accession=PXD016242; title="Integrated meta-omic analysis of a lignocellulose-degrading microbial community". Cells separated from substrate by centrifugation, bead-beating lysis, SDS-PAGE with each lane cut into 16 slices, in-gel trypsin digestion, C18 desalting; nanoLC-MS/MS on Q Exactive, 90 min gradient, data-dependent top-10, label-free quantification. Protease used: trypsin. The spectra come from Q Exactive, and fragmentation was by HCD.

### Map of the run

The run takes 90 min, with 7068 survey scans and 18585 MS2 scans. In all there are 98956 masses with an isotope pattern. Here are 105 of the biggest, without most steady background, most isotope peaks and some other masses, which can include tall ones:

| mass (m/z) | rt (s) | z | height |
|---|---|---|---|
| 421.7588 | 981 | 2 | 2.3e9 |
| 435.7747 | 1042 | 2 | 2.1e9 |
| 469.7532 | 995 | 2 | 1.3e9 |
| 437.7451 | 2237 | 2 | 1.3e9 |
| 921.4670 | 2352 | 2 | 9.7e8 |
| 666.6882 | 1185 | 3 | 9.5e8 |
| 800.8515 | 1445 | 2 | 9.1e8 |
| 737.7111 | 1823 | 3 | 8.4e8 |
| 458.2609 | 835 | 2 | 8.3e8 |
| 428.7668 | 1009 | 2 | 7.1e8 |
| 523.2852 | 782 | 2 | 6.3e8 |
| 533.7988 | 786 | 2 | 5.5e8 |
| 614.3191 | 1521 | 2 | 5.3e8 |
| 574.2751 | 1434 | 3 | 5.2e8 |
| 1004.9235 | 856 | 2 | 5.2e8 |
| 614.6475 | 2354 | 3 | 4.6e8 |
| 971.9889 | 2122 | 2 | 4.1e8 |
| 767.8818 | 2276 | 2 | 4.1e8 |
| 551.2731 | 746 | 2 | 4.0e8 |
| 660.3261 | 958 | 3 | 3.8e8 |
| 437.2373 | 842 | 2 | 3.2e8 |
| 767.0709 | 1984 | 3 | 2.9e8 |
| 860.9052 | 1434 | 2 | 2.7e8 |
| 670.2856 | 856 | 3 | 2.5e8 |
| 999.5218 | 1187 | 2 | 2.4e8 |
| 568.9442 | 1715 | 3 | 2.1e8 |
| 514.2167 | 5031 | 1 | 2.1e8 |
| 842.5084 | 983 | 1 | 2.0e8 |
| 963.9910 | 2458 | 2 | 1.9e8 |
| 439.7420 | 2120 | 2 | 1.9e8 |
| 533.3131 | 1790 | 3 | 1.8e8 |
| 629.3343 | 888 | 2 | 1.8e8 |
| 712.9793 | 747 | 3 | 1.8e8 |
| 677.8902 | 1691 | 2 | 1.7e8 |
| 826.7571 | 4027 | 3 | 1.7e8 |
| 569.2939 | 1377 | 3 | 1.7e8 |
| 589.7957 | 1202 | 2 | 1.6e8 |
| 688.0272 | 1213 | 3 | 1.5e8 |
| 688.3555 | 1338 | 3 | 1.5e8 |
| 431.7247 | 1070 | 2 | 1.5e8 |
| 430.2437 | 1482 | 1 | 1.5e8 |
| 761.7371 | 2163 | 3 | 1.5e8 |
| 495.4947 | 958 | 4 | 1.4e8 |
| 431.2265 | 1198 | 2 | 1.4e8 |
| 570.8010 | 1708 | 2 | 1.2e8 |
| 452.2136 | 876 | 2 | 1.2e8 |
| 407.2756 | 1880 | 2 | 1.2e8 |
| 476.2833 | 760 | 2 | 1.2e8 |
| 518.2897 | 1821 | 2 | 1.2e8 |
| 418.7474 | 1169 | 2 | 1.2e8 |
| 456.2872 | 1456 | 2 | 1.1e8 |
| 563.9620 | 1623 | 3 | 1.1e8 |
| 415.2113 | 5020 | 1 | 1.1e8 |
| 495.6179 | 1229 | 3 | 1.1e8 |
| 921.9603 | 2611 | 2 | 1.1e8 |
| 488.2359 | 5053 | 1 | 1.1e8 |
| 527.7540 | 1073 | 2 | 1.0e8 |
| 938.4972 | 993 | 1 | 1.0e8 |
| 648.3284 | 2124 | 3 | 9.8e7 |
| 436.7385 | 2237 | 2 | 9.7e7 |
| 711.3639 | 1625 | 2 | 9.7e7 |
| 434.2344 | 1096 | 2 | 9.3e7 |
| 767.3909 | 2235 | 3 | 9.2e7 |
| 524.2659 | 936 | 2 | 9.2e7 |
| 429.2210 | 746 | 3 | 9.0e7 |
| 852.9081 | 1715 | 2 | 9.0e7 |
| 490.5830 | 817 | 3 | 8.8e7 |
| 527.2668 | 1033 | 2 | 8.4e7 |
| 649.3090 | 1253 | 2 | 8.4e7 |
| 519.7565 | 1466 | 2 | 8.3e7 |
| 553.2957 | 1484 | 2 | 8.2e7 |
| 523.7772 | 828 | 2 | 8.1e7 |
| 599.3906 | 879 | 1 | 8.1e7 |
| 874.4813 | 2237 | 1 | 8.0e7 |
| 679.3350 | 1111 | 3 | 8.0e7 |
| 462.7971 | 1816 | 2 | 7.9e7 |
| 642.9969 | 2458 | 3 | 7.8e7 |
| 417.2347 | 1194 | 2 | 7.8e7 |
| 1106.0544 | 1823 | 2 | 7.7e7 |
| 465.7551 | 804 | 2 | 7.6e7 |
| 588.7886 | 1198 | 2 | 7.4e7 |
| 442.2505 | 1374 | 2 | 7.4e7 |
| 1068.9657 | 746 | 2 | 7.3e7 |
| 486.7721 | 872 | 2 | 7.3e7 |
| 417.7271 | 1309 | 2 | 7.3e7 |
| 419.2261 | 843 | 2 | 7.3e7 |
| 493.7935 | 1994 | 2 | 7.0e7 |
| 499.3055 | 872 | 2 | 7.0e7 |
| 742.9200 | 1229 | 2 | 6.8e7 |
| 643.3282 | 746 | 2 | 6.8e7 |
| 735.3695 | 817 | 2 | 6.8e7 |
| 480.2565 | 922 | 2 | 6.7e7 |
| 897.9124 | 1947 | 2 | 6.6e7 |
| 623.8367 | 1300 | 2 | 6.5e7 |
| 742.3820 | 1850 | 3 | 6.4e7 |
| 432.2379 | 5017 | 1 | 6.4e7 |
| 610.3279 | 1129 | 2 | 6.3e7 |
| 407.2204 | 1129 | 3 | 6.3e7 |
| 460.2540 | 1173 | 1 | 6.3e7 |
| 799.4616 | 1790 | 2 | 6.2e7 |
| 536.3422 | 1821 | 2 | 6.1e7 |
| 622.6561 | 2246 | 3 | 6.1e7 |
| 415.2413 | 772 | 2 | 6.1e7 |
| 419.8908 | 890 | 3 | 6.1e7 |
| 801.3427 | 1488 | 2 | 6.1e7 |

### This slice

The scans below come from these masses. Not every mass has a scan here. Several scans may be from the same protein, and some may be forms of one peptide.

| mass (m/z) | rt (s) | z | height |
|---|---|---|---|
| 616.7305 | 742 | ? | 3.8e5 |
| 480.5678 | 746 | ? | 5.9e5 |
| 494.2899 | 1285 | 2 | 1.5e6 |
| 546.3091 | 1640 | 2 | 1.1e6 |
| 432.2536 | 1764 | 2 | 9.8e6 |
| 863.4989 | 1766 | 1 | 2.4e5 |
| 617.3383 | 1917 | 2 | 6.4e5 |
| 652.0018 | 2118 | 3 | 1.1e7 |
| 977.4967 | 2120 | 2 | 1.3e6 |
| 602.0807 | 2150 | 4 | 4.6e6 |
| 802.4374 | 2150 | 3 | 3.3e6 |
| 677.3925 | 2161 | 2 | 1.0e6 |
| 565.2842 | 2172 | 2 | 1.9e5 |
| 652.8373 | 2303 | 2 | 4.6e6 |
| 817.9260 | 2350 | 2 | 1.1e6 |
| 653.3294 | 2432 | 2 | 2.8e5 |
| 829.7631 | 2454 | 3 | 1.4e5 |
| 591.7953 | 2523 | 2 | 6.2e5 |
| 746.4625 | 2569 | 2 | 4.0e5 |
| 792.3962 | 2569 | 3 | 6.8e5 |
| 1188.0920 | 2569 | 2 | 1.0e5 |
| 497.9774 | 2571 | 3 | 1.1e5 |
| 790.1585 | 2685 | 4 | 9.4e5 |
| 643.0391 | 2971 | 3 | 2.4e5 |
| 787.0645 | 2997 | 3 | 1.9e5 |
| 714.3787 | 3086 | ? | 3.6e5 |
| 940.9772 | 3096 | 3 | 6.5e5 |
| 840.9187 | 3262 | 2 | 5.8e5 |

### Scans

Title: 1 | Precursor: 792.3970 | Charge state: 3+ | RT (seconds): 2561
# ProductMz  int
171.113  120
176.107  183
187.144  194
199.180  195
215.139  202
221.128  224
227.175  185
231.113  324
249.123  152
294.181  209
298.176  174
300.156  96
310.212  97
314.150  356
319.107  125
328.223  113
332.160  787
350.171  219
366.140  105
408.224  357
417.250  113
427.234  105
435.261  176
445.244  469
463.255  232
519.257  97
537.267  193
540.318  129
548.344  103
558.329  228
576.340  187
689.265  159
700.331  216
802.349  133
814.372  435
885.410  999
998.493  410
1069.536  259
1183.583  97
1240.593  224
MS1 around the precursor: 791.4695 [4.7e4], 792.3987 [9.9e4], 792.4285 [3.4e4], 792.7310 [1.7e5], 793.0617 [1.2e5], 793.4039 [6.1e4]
Fragment assignments: y2 +FK at 294.181; y3 +N at 408.224; y4 +E at 537.267; y5 +Y at 700.331; y6 +N at 814.372; y7 +A at 885.410; y8 +L at 998.493; y9 +A at 1069.536; y10 +N at 1183.583; y11 +G at 1240.593; b2 +FT at 249.123; b3 +T at 350.171; b4 +I at 463.255; b5 +I at 576.340; y4-H2O at 519.257; b2-H2O at 231.113; b3-H2O at 332.160; b4-H2O at 445.244; b5-H2O at 558.329; a2 at 221.128; a4 at 435.261; a5 at 548.344; internal-IG at 171.113; internal-TI-CO at 187.144; internal-II-CO at 199.180; internal-TI at 215.139; internal-II at 227.175; internal-TII-H2O at 310.212; internal-GNM[Oxidation] at 319.107; internal-TII at 328.223
Match: FTTIIIGAGNM[Oxidation]GNALANYENFK
Assignment confidence: very strong, 99%

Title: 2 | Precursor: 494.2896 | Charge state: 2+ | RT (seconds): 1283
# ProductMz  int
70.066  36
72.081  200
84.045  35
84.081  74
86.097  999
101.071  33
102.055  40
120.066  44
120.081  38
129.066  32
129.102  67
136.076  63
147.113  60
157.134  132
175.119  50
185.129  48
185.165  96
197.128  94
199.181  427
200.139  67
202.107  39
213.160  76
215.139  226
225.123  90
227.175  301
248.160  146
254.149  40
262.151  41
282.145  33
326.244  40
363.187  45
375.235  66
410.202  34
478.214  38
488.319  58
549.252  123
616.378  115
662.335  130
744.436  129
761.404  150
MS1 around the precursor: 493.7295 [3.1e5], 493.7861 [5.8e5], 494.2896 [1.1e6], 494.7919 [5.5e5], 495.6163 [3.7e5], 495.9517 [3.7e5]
Fragment assignments: y1 +R at 175.119; y2 +S at 262.151; y3 +L at 375.235; y4 +I at 488.319; y6 +GA at 616.378; y8 +GA at 744.436; b2-H2O at 225.123; b3-H2O at 282.145; b5-H2O at 410.202; a1 at 102.055; a2 at 215.139; internal-GA-CO at 101.071; internal-GA at 129.066; internal-AI-CO at 157.134; internal-AI at 185.129; internal-IL-CO at 199.181; internal-IL at 227.175; immonium E-H2O at 84.045; immonium L/I at 86.097
Match: ELGAGAILSR at M+1
Assignment confidence: very strong, 99%

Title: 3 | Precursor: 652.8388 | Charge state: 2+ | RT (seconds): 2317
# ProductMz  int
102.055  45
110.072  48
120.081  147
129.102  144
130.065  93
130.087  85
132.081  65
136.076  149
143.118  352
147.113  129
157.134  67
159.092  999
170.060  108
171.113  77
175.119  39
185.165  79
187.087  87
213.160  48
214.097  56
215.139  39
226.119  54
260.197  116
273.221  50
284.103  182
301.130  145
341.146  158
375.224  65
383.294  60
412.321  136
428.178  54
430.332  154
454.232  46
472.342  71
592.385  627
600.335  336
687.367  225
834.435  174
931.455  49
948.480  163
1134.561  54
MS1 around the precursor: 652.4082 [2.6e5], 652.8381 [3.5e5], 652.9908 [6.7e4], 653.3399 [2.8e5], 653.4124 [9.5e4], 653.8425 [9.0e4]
Fragment assignments: y1 +K at 147.113; y2 +L at 260.197; y3 +D at 375.224; y5 +PQ at 600.335; y6 +S at 687.367; y7 +F at 834.435; y8 +N at 948.480; y9 +W at 1134.561; b2 +GI at 171.113; y1-H2O at 129.102; y1-NH3 at 130.087; y8-NH3 at 931.455; a2 at 143.118; internal-PQ at 226.119; internal-WN at 301.130; internal-PQD at 341.146; internal-SPQD at 428.178; internal-PQDL at 454.232; immonium F at 120.081; immonium W at 159.092
Match: GIWNFSPQDLK
Assignment confidence: very strong, 99%

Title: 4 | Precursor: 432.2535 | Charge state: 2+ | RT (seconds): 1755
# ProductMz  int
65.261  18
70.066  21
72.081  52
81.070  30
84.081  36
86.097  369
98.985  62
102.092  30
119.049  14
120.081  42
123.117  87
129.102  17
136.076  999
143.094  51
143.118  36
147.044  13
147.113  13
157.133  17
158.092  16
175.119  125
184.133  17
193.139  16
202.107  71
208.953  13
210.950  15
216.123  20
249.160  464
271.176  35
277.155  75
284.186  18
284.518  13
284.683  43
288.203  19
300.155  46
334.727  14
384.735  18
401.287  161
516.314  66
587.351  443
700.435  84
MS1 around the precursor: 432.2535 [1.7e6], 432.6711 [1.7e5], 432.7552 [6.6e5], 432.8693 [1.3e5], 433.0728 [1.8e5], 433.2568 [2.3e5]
Fragment assignments: y1 +R at 175.119; y2 +L at 288.203; y3 +L at 401.287; y4 +D at 516.314; y5 +A at 587.351; y6 +L at 700.435; b2 +YL at 277.155; y1-NH3 at 158.092; y2-NH3 at 271.176; a2 at 249.160; internal-LAD at 300.155; immonium L/I at 86.097; immonium Y at 136.076
Match: YLADLLR
Assignment confidence: very strong, 98%

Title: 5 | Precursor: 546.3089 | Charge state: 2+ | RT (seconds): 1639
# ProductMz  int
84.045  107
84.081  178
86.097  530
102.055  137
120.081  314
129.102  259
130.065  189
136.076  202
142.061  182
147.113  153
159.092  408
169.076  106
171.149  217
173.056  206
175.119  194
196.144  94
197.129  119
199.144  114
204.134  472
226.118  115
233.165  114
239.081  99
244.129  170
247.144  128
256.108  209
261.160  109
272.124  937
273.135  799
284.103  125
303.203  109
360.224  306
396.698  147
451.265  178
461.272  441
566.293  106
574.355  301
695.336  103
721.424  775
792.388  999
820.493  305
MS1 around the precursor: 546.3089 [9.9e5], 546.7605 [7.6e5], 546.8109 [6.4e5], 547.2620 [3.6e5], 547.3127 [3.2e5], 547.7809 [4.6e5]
Fragment assignments: none made
Match: no peptide assigned

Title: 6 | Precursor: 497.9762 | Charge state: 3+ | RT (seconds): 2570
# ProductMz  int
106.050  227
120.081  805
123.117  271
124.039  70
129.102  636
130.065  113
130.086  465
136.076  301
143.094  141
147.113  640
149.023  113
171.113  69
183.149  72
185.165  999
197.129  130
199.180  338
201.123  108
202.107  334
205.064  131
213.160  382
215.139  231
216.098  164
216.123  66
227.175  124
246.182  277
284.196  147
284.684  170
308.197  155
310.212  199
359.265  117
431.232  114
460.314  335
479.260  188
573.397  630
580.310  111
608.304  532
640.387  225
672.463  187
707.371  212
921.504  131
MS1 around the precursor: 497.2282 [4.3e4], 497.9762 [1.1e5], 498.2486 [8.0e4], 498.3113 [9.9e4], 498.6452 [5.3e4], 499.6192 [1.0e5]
Fragment assignments: y1 +K at 147.113; y2 +V at 246.182; y3 +L at 359.265; y4 +T at 460.314; y5 +I at 573.397; y6 +V at 672.463; y12++ at 640.387; b2 +IV at 213.160; b3 +P at 310.212; y1-H2O at 129.102; y1-NH3 at 130.086; a2 at 185.165; internal-IG at 171.113; internal-VP at 197.129; internal-IT at 215.139; internal-PPI at 308.197; internal-PPIGN at 479.260; internal-PPIGNE at 608.304
Match: IVPPIGNEVITLVK
Assignment confidence: very strong, 99%

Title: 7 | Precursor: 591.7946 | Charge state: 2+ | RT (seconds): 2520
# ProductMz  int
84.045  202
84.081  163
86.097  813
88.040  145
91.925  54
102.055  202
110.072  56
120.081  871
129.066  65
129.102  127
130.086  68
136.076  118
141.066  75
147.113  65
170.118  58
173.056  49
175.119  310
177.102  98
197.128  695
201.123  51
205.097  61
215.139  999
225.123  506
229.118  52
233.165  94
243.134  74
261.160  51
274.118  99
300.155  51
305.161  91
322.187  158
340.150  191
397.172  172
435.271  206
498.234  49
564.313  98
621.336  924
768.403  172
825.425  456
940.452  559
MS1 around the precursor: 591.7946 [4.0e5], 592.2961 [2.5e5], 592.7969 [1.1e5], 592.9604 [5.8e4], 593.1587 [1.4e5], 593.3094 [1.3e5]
Fragment assignments: y1 +R at 175.119; y2 +F at 322.187; y3 +I at 435.271; y4 +E at 564.313; y5 +G at 621.336; y6 +F at 768.403; y7 +G at 825.425; y8 +D at 940.452; b2 +EL at 243.134; y2-NH3 at 305.161; b2-H2O at 225.123; b3-H2O at 340.150; b4-H2O at 397.172; a1 at 102.055; a2 at 215.139; internal-DG at 173.056; internal-GF-CO at 177.102; internal-LD-CO at 201.123; internal-GF at 205.097; internal-LD at 229.118; internal-IF-CO at 233.165; internal-IF at 261.160; internal-GEI at 300.155; immonium E-H2O at 84.045; immonium L/I at 86.097; immonium D at 88.040; immonium F at 120.081
Match: ELDGFGEIFR
Assignment confidence: very strong, 99%

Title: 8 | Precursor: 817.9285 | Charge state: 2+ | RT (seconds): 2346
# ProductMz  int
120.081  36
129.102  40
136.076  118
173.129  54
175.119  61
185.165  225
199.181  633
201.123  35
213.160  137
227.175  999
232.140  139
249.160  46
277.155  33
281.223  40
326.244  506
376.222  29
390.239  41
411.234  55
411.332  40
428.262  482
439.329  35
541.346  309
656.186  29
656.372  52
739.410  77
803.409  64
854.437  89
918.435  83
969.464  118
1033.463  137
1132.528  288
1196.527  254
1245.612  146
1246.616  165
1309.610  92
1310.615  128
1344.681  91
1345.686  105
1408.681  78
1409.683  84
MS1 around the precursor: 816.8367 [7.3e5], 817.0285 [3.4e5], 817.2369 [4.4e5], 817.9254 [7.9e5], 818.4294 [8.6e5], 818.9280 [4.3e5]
Fragment assignments: y1 +R at 175.119; y2 +G at 232.140; y4 +PV at 428.262; y5 +L at 541.346; y6 +D at 656.372; y7 +M[Oxidation] at 803.409; y8 +D at 918.435; y9 +D at 1033.463; y10 +Y at 1196.527; y11 +I at 1309.610; y12 +V at 1408.681; b2 +LI at 227.175; b3 +V at 326.244; b4 +I at 439.329; y4-NH3 at 411.234; y7-CH4SO at 739.410; y8-CH4SO at 854.437; y9-CH4SO at 969.464; y10-CH4SO at 1132.528; y11-CH4SO at 1245.612; y12-CH4SO at 1344.681; a2 at 199.181; a4 at 411.332; internal-IV-CO at 185.165; internal-IV at 213.160; internal-IY-CO at 249.160; internal-IY at 277.155; internal-VIY at 376.222; immonium Y at 136.076; y11-CH4SO isotope at 1246.616; y11 isotope at 1310.615; y12-CH4SO isotope at 1345.686; y12 isotope at 1409.683
Match: LIVIYDDM[Oxidation]DLPVGR
Assignment confidence: very strong, 99%

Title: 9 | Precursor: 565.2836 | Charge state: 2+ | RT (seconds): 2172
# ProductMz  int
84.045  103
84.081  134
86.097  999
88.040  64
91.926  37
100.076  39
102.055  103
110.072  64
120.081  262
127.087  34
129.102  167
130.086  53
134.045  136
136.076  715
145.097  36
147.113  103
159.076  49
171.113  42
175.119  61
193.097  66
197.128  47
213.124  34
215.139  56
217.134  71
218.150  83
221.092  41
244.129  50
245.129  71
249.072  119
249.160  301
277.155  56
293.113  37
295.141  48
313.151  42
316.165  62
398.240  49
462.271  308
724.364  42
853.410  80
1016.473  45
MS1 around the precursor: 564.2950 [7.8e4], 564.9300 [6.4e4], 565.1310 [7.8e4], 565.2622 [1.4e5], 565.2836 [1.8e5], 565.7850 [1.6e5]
Fragment assignments: y1 +K at 147.113; y2 +A at 218.150; y4 +PF at 462.271; y6 +FD at 724.364; y7 +E at 853.410; y8 +Y at 1016.473; b2 +IY at 277.155; y1-H2O at 129.102; y1-NH3 at 130.086; a2 at 249.160; internal-PF-CO at 217.134; internal-PF at 245.129; internal-YE at 293.113; internal-PFA at 316.165; immonium E-H2O at 84.045; immonium K-NH3 at 84.081; immonium L/I at 86.097; immonium D at 88.040; immonium E at 102.055; immonium F at 120.081; immonium Y at 136.076
Match: IYEFDPFAK
Assignment confidence: very strong, 99%

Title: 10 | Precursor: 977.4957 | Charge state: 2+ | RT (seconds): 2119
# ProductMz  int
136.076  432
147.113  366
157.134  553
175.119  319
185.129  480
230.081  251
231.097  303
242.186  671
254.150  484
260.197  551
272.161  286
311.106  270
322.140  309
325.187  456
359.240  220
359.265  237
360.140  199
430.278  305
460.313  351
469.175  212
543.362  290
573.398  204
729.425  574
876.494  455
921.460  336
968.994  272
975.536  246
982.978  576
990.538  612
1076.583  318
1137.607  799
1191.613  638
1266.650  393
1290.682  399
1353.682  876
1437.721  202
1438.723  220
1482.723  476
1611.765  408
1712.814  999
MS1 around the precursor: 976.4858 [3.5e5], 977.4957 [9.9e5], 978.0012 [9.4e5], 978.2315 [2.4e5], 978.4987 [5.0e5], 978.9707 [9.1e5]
Fragment assignments: y1 +R at 175.119; y3 +AL at 359.240; y4 +A at 430.278; y5 +I at 543.362; y7 +GE at 729.425; y8 +F at 876.494; y9 +N at 990.538; y10 +F at 1137.607; y11 +E at 1266.650; y12 +S at 1353.682; y13 +E at 1482.723; y14 +E at 1611.765; y15 +T at 1712.814; b2 +LK at 242.186; precursor-NH3++ at 968.994; internal-IA-CO at 157.134; internal-IA at 185.129; internal-TE at 231.097; internal-TEE at 360.140
Match: LKTEESEFNFGEIAALR
Assignment confidence: moderate, 75%

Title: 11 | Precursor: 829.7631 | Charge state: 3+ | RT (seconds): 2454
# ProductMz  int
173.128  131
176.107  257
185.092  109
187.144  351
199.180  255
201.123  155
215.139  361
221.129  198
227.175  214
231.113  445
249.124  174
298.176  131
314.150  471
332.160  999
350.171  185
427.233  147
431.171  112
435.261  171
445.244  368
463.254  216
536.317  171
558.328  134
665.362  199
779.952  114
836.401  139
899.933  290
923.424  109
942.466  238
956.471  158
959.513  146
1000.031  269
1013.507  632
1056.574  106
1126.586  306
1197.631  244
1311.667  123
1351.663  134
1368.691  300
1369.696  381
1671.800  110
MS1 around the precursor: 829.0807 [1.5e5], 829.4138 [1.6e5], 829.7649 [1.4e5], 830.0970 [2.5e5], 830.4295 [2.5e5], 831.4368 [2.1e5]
Against scan 1, the neutral mass is about 112.10 Da heavier. Recurring here: scan 1's b2, b3 and b4.
Fragment assignments: y4 at 536.317; y5 +E at 665.362; y7 +NY at 942.466; y8 +A at 1013.507; y9 +L at 1126.586; y10 +A at 1197.631; y11 +N at 1311.667; y12 +G at 1368.691; y17++ at 899.933; y18++ +I at 956.471; b2 +FT at 249.124; b3 +T at 350.171; b4 +I at 463.254; y12-NH3 at 1351.663; b2-H2O at 231.113; b3-H2O at 332.160; b4-H2O at 445.244; b5-H2O at 558.328; a2 at 221.129; a4 at 435.261; internal-TI-CO at 187.144; internal-II-CO at 199.180; internal-TI at 215.139; internal-II at 227.175; y12 isotope at 1369.696
Match: FTTIIIGAGNMGNALANYENFKK
Assignment confidence: very strong, 99%

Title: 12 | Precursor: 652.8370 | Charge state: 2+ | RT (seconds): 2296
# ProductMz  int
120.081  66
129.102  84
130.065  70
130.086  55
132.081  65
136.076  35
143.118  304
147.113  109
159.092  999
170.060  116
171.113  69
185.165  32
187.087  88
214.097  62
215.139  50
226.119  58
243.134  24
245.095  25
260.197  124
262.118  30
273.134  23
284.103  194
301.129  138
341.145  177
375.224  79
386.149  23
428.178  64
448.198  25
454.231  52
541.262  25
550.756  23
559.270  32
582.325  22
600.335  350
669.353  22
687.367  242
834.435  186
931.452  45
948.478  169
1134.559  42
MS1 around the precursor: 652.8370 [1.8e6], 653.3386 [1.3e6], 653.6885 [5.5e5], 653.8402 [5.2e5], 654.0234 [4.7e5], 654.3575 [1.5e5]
The same precursor as scan 3 and at about the same time. Recurring here: scan 3's y1, y2, y3, y5, y6, y7, y8 and y9.
Fragment assignments: y1 +K at 147.113; y2 +L at 260.197; y3 +D at 375.224; y5 +PQ at 600.335; y6 +S at 687.367; y7 +F at 834.435; y8 +N at 948.478; y9 +W at 1134.559; b2 +GI at 171.113; y1-H2O at 129.102; y1-NH3 at 130.086; y5-H2O at 582.325; y6-H2O at 669.353; y8-NH3 at 931.452; y9-NH3++ at 559.270; a2 at 143.118; internal-PQ at 226.119; internal-NF at 262.118; internal-WN-CO at 273.134; internal-WN at 301.129; internal-PQD at 341.145; internal-SPQD at 428.178; internal-WNF at 448.198; internal-PQDL at 454.231; immonium F at 120.081; immonium W at 159.092
Match: GIWNFSPQDLK
Assignment confidence: very strong, 99%

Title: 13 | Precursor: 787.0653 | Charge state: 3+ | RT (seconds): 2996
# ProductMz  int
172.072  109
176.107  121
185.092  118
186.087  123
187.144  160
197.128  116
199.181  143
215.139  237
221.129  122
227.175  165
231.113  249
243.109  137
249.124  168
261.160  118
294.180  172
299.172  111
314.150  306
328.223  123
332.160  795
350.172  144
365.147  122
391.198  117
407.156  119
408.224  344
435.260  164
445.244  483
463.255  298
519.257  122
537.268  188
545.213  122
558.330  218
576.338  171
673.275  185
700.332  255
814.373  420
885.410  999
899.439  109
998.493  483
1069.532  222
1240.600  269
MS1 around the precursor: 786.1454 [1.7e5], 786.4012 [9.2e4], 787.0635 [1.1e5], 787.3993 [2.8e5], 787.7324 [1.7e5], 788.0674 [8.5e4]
Relative to scan 1, the neutral mass is about 16.00 Da lighter. Recurring here: that scan's y3, y4, y5, y6, y7, y8, y9 and y11.
Fragment assignments: y2 +FK at 294.180; y3 +N at 408.224; y4 +E at 537.268; y5 +Y at 700.332; y6 +N at 814.373; y7 +A at 885.410; y8 +L at 998.493; y9 +A at 1069.532; y11 +GN at 1240.600; b2 +FT at 249.124; b3 +T at 350.172; b4 +I at 463.255; b5 +I at 576.338; y3-NH3 at 391.198; y4-H2O at 519.257; b2-H2O at 231.113; b3-H2O at 332.160; b4-H2O at 445.244; b5-H2O at 558.330; a2 at 221.129; a4 at 435.260; internal-GN at 172.072; internal-NA at 186.087; internal-TI-CO at 187.144; internal-TI-H2O at 197.128; internal-II-CO at 199.181; internal-TI at 215.139; internal-II at 227.175; internal-AGN at 243.109; internal-NAL at 299.172; internal-TII at 328.223; internal-NYE at 407.156
Match: FTTIIIGAGNMGNALANYENFK
Assignment confidence: very strong, 99%

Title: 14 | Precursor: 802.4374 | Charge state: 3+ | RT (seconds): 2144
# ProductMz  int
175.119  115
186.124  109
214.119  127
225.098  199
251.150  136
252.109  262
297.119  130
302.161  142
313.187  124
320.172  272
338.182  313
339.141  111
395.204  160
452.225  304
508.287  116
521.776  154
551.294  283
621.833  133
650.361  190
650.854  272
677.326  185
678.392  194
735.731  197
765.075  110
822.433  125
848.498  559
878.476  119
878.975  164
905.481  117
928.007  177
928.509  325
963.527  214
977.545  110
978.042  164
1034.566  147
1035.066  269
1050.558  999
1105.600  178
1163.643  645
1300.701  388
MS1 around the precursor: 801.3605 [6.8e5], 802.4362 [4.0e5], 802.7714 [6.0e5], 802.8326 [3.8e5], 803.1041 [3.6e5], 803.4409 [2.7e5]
Fragment assignments: y1 +R at 175.119; y3 +GY at 395.204; y4 +L at 508.287; y6 +AV at 678.392; y8 +GL at 848.498; y9 +D at 963.527; y10 +S at 1050.558; y11 +L at 1163.643; y12 +H at 1300.701; y12++ at 650.854; y16++ at 878.476; y17++ +V at 928.007; y18++ +V at 977.545; y20+++ +HN at 735.731; b3 +LSH at 338.182; b4 +N at 452.225; b5 +V at 551.294; b6 +V at 650.361; b10 at 1105.600; b11++ +H at 621.833; b20++ at 1034.566; b3-H2O at 320.172; internal-NV-CO at 186.124; internal-NV at 214.119; internal-SH at 225.098; internal-HL at 251.150; internal-HN at 252.109; internal-NVV at 313.187; internal-SHN at 339.141; y16++ isotope at 878.975; y17++ isotope at 928.509; y18++ isotope at 978.042; b20++ isotope at 1035.066
Match: LSHNVVIENVHLSDGLAVLGYR
Assignment confidence: very strong, 99%

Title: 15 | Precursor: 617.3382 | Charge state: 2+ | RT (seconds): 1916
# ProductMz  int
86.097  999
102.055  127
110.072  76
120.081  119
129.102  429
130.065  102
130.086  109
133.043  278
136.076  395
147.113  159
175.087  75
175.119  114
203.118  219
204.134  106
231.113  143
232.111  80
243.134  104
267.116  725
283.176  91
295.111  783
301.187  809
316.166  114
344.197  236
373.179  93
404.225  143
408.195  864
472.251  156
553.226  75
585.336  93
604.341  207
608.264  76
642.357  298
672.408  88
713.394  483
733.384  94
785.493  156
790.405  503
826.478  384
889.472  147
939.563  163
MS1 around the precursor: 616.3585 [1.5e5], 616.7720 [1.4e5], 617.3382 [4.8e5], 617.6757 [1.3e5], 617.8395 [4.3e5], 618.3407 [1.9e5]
Fragment assignments: y1 +K at 147.113; y2 +G at 204.134; y3 +P at 301.187; y5 +GN at 472.251; y6 +L at 585.336; y7 +G at 642.357; y8 +A at 713.394; y9 +I at 826.478; y10 +L at 939.563; b2 +M[Oxidation]F at 295.111; b3 +L at 408.195; y1-H2O at 129.102; y1-NH3 at 130.086; y3-H2O at 283.176; b2-CH4SO at 231.113; b3-CH4SO at 344.197; a2 at 267.116; immonium L/I at 86.097; immonium F at 120.081
Match: M[Oxidation]FLIAGLGNPGK
Assignment confidence: very strong, 99%

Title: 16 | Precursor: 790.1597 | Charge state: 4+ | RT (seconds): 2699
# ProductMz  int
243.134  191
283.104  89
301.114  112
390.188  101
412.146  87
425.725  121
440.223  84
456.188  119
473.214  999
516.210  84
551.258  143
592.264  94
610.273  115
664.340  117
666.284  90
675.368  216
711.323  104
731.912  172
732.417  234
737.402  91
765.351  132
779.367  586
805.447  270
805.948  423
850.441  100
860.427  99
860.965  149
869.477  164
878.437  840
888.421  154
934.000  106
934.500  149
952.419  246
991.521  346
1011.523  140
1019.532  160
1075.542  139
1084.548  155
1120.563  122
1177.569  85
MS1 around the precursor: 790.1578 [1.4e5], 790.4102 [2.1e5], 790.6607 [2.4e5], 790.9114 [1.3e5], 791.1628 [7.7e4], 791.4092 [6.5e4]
Fragment assignments: none made
Match: unknown

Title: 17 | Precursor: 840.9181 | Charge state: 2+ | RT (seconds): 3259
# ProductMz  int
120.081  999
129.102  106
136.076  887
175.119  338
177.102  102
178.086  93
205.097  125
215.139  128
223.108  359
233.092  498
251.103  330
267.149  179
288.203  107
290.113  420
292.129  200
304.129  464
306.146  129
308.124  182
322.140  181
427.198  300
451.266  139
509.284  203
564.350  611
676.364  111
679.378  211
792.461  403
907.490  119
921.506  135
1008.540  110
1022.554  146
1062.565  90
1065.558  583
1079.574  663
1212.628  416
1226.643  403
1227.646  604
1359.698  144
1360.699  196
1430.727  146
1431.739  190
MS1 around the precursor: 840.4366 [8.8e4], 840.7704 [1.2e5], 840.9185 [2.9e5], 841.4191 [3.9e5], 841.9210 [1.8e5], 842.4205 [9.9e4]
Fragment assignments: y1 +R at 175.119; y2 +L at 288.203; y3 +Y at 451.266; y4 +L at 564.350; y5 +D at 679.378; y6 +L at 792.461; y7 +D at 907.490; y8 +T at 1008.540; y9 +G at 1065.558; y10 +F at 1212.628; y11 +F at 1359.698; y12 +A at 1430.727; b2 +YS at 251.103; b3 +A at 322.140; b2-H2O at 233.092; b3-H2O at 304.129; a2 at 223.108; internal-FG-CO at 177.102; internal-FG at 205.097; internal-SAF at 306.146; immonium F at 120.081; immonium Y at 136.076; y11 isotope at 1360.699; y12 isotope at 1431.739
Match: YSAFFGTDLDLYLR
Assignment confidence: very strong, 99%

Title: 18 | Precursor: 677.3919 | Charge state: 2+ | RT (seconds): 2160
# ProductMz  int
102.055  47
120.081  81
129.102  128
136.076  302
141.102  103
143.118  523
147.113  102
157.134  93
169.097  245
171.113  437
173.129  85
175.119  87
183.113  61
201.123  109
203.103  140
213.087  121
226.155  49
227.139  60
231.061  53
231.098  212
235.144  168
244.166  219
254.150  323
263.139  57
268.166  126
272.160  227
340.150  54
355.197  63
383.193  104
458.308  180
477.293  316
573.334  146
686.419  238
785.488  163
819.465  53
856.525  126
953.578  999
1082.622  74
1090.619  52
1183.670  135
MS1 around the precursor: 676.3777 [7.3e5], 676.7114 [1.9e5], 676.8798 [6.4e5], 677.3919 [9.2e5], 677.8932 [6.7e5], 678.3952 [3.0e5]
Fragment assignments: y1 +R at 175.119; y4 +VIA at 458.308; y5 +D at 573.334; y6 +L at 686.419; y7 +V at 785.488; y8 +A at 856.525; y9 +P at 953.578; y9++ at 477.293; y10 +E at 1082.622; y11 +T at 1183.670; b2 +AV at 171.113; b3 +T at 272.160; b3-H2O at 254.150; b4-H2O at 383.193; b11-H2O at 1090.619; a2 at 143.118; a3 at 244.166; internal-PA-CO at 141.102; internal-PA at 169.097; internal-VT-CO at 173.129; internal-VT-H2O at 183.113; internal-VT at 201.123; internal-TE-CO at 203.103; internal-TE-H2O at 213.087; internal-TE at 231.098; internal-PAV at 268.166; immonium E at 102.055
Match: AVTEPAVLDVIAR
Assignment confidence: very strong, 99%

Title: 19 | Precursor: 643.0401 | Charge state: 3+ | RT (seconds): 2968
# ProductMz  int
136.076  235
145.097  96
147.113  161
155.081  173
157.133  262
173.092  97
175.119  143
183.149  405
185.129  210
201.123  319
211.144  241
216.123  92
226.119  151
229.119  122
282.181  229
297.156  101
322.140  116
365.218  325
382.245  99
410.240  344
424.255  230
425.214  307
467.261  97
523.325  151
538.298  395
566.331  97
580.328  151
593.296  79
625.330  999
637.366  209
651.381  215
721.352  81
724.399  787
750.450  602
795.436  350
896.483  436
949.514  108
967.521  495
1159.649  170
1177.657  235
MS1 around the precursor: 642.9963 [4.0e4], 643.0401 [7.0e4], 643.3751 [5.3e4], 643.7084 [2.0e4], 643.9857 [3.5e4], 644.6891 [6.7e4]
Fragment assignments: y1 +R at 175.119; y3 +YS at 425.214; y4 +L at 538.298; y5 +S at 625.330; y6 +V at 724.399; y7 +A at 795.436; y8 +T at 896.483; y9 +A at 967.521; y11 +PI at 1177.657; b2 +IA at 185.129; b5 +GPA at 410.240; b6 +L at 523.325; b8 +GA at 651.381; b9 +V at 750.450; y9-H2O at 949.514; y11-H2O at 1159.649; y11-H2O++ at 580.328; a2 at 157.133; a5 at 382.245; precursor-NH3+++ at 637.366; internal-AT-CO at 145.097; internal-GP at 155.081; internal-AT at 173.092; internal-PI-CO at 183.149; internal-SL at 201.123; internal-PI at 211.144; internal-AGP at 226.119; internal-PAL at 282.181; internal-AGPA at 297.156; immonium Y at 136.076
Match: IAGPALGAVPIATAVSLYSR
Assignment confidence: very strong, 99%

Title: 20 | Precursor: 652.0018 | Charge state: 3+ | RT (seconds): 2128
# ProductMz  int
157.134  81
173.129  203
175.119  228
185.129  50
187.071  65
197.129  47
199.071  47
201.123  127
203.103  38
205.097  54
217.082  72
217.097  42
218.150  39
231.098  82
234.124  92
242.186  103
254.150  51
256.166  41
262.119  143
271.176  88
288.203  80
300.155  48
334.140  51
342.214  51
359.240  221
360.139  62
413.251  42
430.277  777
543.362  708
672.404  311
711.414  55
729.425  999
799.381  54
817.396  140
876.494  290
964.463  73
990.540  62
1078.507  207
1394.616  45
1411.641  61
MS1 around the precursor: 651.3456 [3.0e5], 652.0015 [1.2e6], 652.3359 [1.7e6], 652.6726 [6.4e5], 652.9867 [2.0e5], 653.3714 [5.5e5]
Fragment assignments: y1 +R at 175.119; y2 +L at 288.203; y3 +A at 359.240; y4 +A at 430.277; y5 +I at 543.362; y6 +E at 672.404; y7 +G at 729.425; y8 +F at 876.494; y9 +N at 990.540; b2 +LK at 242.186; b7 at 817.396; b8 +F at 964.463; b9 +N at 1078.507; b12 +FGE at 1411.641; y2-NH3 at 271.176; y3-NH3 at 342.214; y4-NH3 at 413.251; y7-H2O at 711.414; b7-H2O at 799.381; b12-NH3 at 1394.616; internal-IA-CO at 157.134; internal-IA at 185.129; internal-GE at 187.071; internal-ES-H2O at 199.071; internal-TE-CO at 203.103; internal-FG at 205.097; internal-ES at 217.082; internal-TE at 231.098; internal-FN-CO at 234.124; internal-IAA at 256.166; internal-FN at 262.119; internal-GEI at 300.155; internal-FGE at 334.140; internal-TEE at 360.139
Match: LKTEESEFNFGEIAALR
Assignment confidence: moderate, 75%

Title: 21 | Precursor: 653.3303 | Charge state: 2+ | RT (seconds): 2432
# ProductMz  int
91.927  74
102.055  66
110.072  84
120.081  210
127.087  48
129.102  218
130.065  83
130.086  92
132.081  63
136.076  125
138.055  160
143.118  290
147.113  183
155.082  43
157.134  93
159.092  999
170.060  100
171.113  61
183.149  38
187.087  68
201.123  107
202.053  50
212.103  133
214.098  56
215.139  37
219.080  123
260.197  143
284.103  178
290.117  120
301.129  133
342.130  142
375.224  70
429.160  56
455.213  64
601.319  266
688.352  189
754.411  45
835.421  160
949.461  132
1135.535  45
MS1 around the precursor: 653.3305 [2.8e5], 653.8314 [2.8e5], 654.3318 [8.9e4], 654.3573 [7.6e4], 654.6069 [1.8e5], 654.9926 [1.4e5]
Compared with scan 3, this peptide measures about 0.98 Da heavier. Shared peaks include that scan's b2, y1, y2 and y3. Moved by the same mass: that scan's y5 to 601.319, y6 to 688.352, y7 to 835.421, y8 to 949.461, y9 to 1135.535.
Fragment assignments: y1 +K at 147.113; y2 +L at 260.197; y3 +D at 375.224; y5 +PQ[Deamidated] at 601.319; y6 +S at 688.352; y7 +F at 835.421; y8 +N at 949.461; y9 +W at 1135.535; b2 +GI at 171.113; y1-H2O at 129.102; y1-NH3 at 130.086; a2 at 143.118; internal-WN at 301.129; internal-PQ[Deamidated]D at 342.130; internal-SPQ[Deamidated]D at 429.160; internal-PQ[Deamidated]DL at 455.213; immonium F at 120.081; immonium W at 159.092
Match: GIWNFSPQ[Deamidated]DLK
Assignment confidence: very strong, 98%

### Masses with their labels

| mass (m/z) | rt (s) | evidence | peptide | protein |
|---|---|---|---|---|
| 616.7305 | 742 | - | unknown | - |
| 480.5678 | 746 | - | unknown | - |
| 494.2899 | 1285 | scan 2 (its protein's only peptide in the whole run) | ELGAGAILSR at M+1 | MogA/MoaB family molybdenum cofactor biosynthesis protein (A0A7J4MXT0) (rests on one peptide) |
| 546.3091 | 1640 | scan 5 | unknown | - |
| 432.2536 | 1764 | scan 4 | YLADLLR | rex |
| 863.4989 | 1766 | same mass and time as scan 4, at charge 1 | YLADLLR | rex |
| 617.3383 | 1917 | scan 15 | M[Oxidation]FLIAGLGNPGK | pth |
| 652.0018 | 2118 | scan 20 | LKTEESEFNFGEIAALR (uncertain) | - |
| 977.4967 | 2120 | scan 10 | LKTEESEFNFGEIAALR (uncertain) | - |
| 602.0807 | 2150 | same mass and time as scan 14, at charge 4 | LSHNVVIENVHLSDGLAVLGYR | rex |
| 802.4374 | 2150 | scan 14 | LSHNVVIENVHLSDGLAVLGYR | rex |
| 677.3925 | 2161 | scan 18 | AVTEPAVLDVIAR | pyrE |
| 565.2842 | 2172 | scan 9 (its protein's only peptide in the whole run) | IYEFDPFAK | Pyruvate, phosphate dikinase (A3DF11) (rests on one peptide) |
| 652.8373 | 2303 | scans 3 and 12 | GIWNFSPQDLK | rex |
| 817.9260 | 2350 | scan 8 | LIVIYDDM[Oxidation]DLPVGR | pth |
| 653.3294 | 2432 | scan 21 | GIWNFSPQ[Deamidated]DLK | rex |
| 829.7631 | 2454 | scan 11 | FTTIIIGAGNMGNALANYENFKK | rex |
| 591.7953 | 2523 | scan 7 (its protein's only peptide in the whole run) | ELDGFGEIFR | MogA/MoaB family molybdenum cofactor biosynthesis protein (A0A7J4MXT0) (rests on one peptide) |
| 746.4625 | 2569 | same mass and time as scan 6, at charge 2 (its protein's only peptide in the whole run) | IVPPIGNEVITLVK | Polar amino acid ABC transporter, inner membrane subunit (A3DFF7) (rests on one peptide) |
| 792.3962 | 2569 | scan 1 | FTTIIIGAGNM[Oxidation]GNALANYENFK | rex |
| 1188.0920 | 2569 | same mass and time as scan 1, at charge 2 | FTTIIIGAGNM[Oxidation]GNALANYENFK | rex |
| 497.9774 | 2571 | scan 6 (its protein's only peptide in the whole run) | IVPPIGNEVITLVK | Polar amino acid ABC transporter, inner membrane subunit (A3DFF7) (rests on one peptide) |
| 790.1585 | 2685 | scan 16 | unknown | - |
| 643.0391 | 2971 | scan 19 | IAGPALGAVPIATAVSLYSR | pyrE |
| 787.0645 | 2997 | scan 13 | FTTIIIGAGNMGNALANYENFK | rex |
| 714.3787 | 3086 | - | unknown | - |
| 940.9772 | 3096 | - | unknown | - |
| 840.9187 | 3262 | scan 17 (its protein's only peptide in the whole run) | YSAFFGTDLDLYLR | Nicotinamidase-related amidase (A0A1H2ZD63) (rests on one peptide) |

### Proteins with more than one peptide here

- Scans 1, 3, 4, 11, 12, 13, 14 and 21: 5 peptides of Redox-sensing transcriptional repressor Rex (rex, L7VRI1, Thermoclostridium stercorarium). These scans cover residues 13-19, 77-99 and 165-197 of its 213 residues.
- Scans 2 and 7: 2 peptides of MogA/MoaB family molybdenum cofactor biosynthesis protein (HA285_07470, A0A7J4MXT0, Methanothermobacter thermautotrophicus). These scans cover residues 111-120 and 126-135 of its 176 residues.
- Scans 8 and 15: 2 peptides of Peptidyl-tRNA hydrolase (pth, F4LS42, Tepidanaerobacter acetatoxydans). These scans cover residues 1-12 and 86-99 of its 189 residues.
- Scans 18 and 19: 2 peptides of Orotate phosphoribosyltransferase (pyrE, O27888, Methanothermobacter thermautotrophicus). These scans cover residues 45-57 and 69-88 of its 180 residues.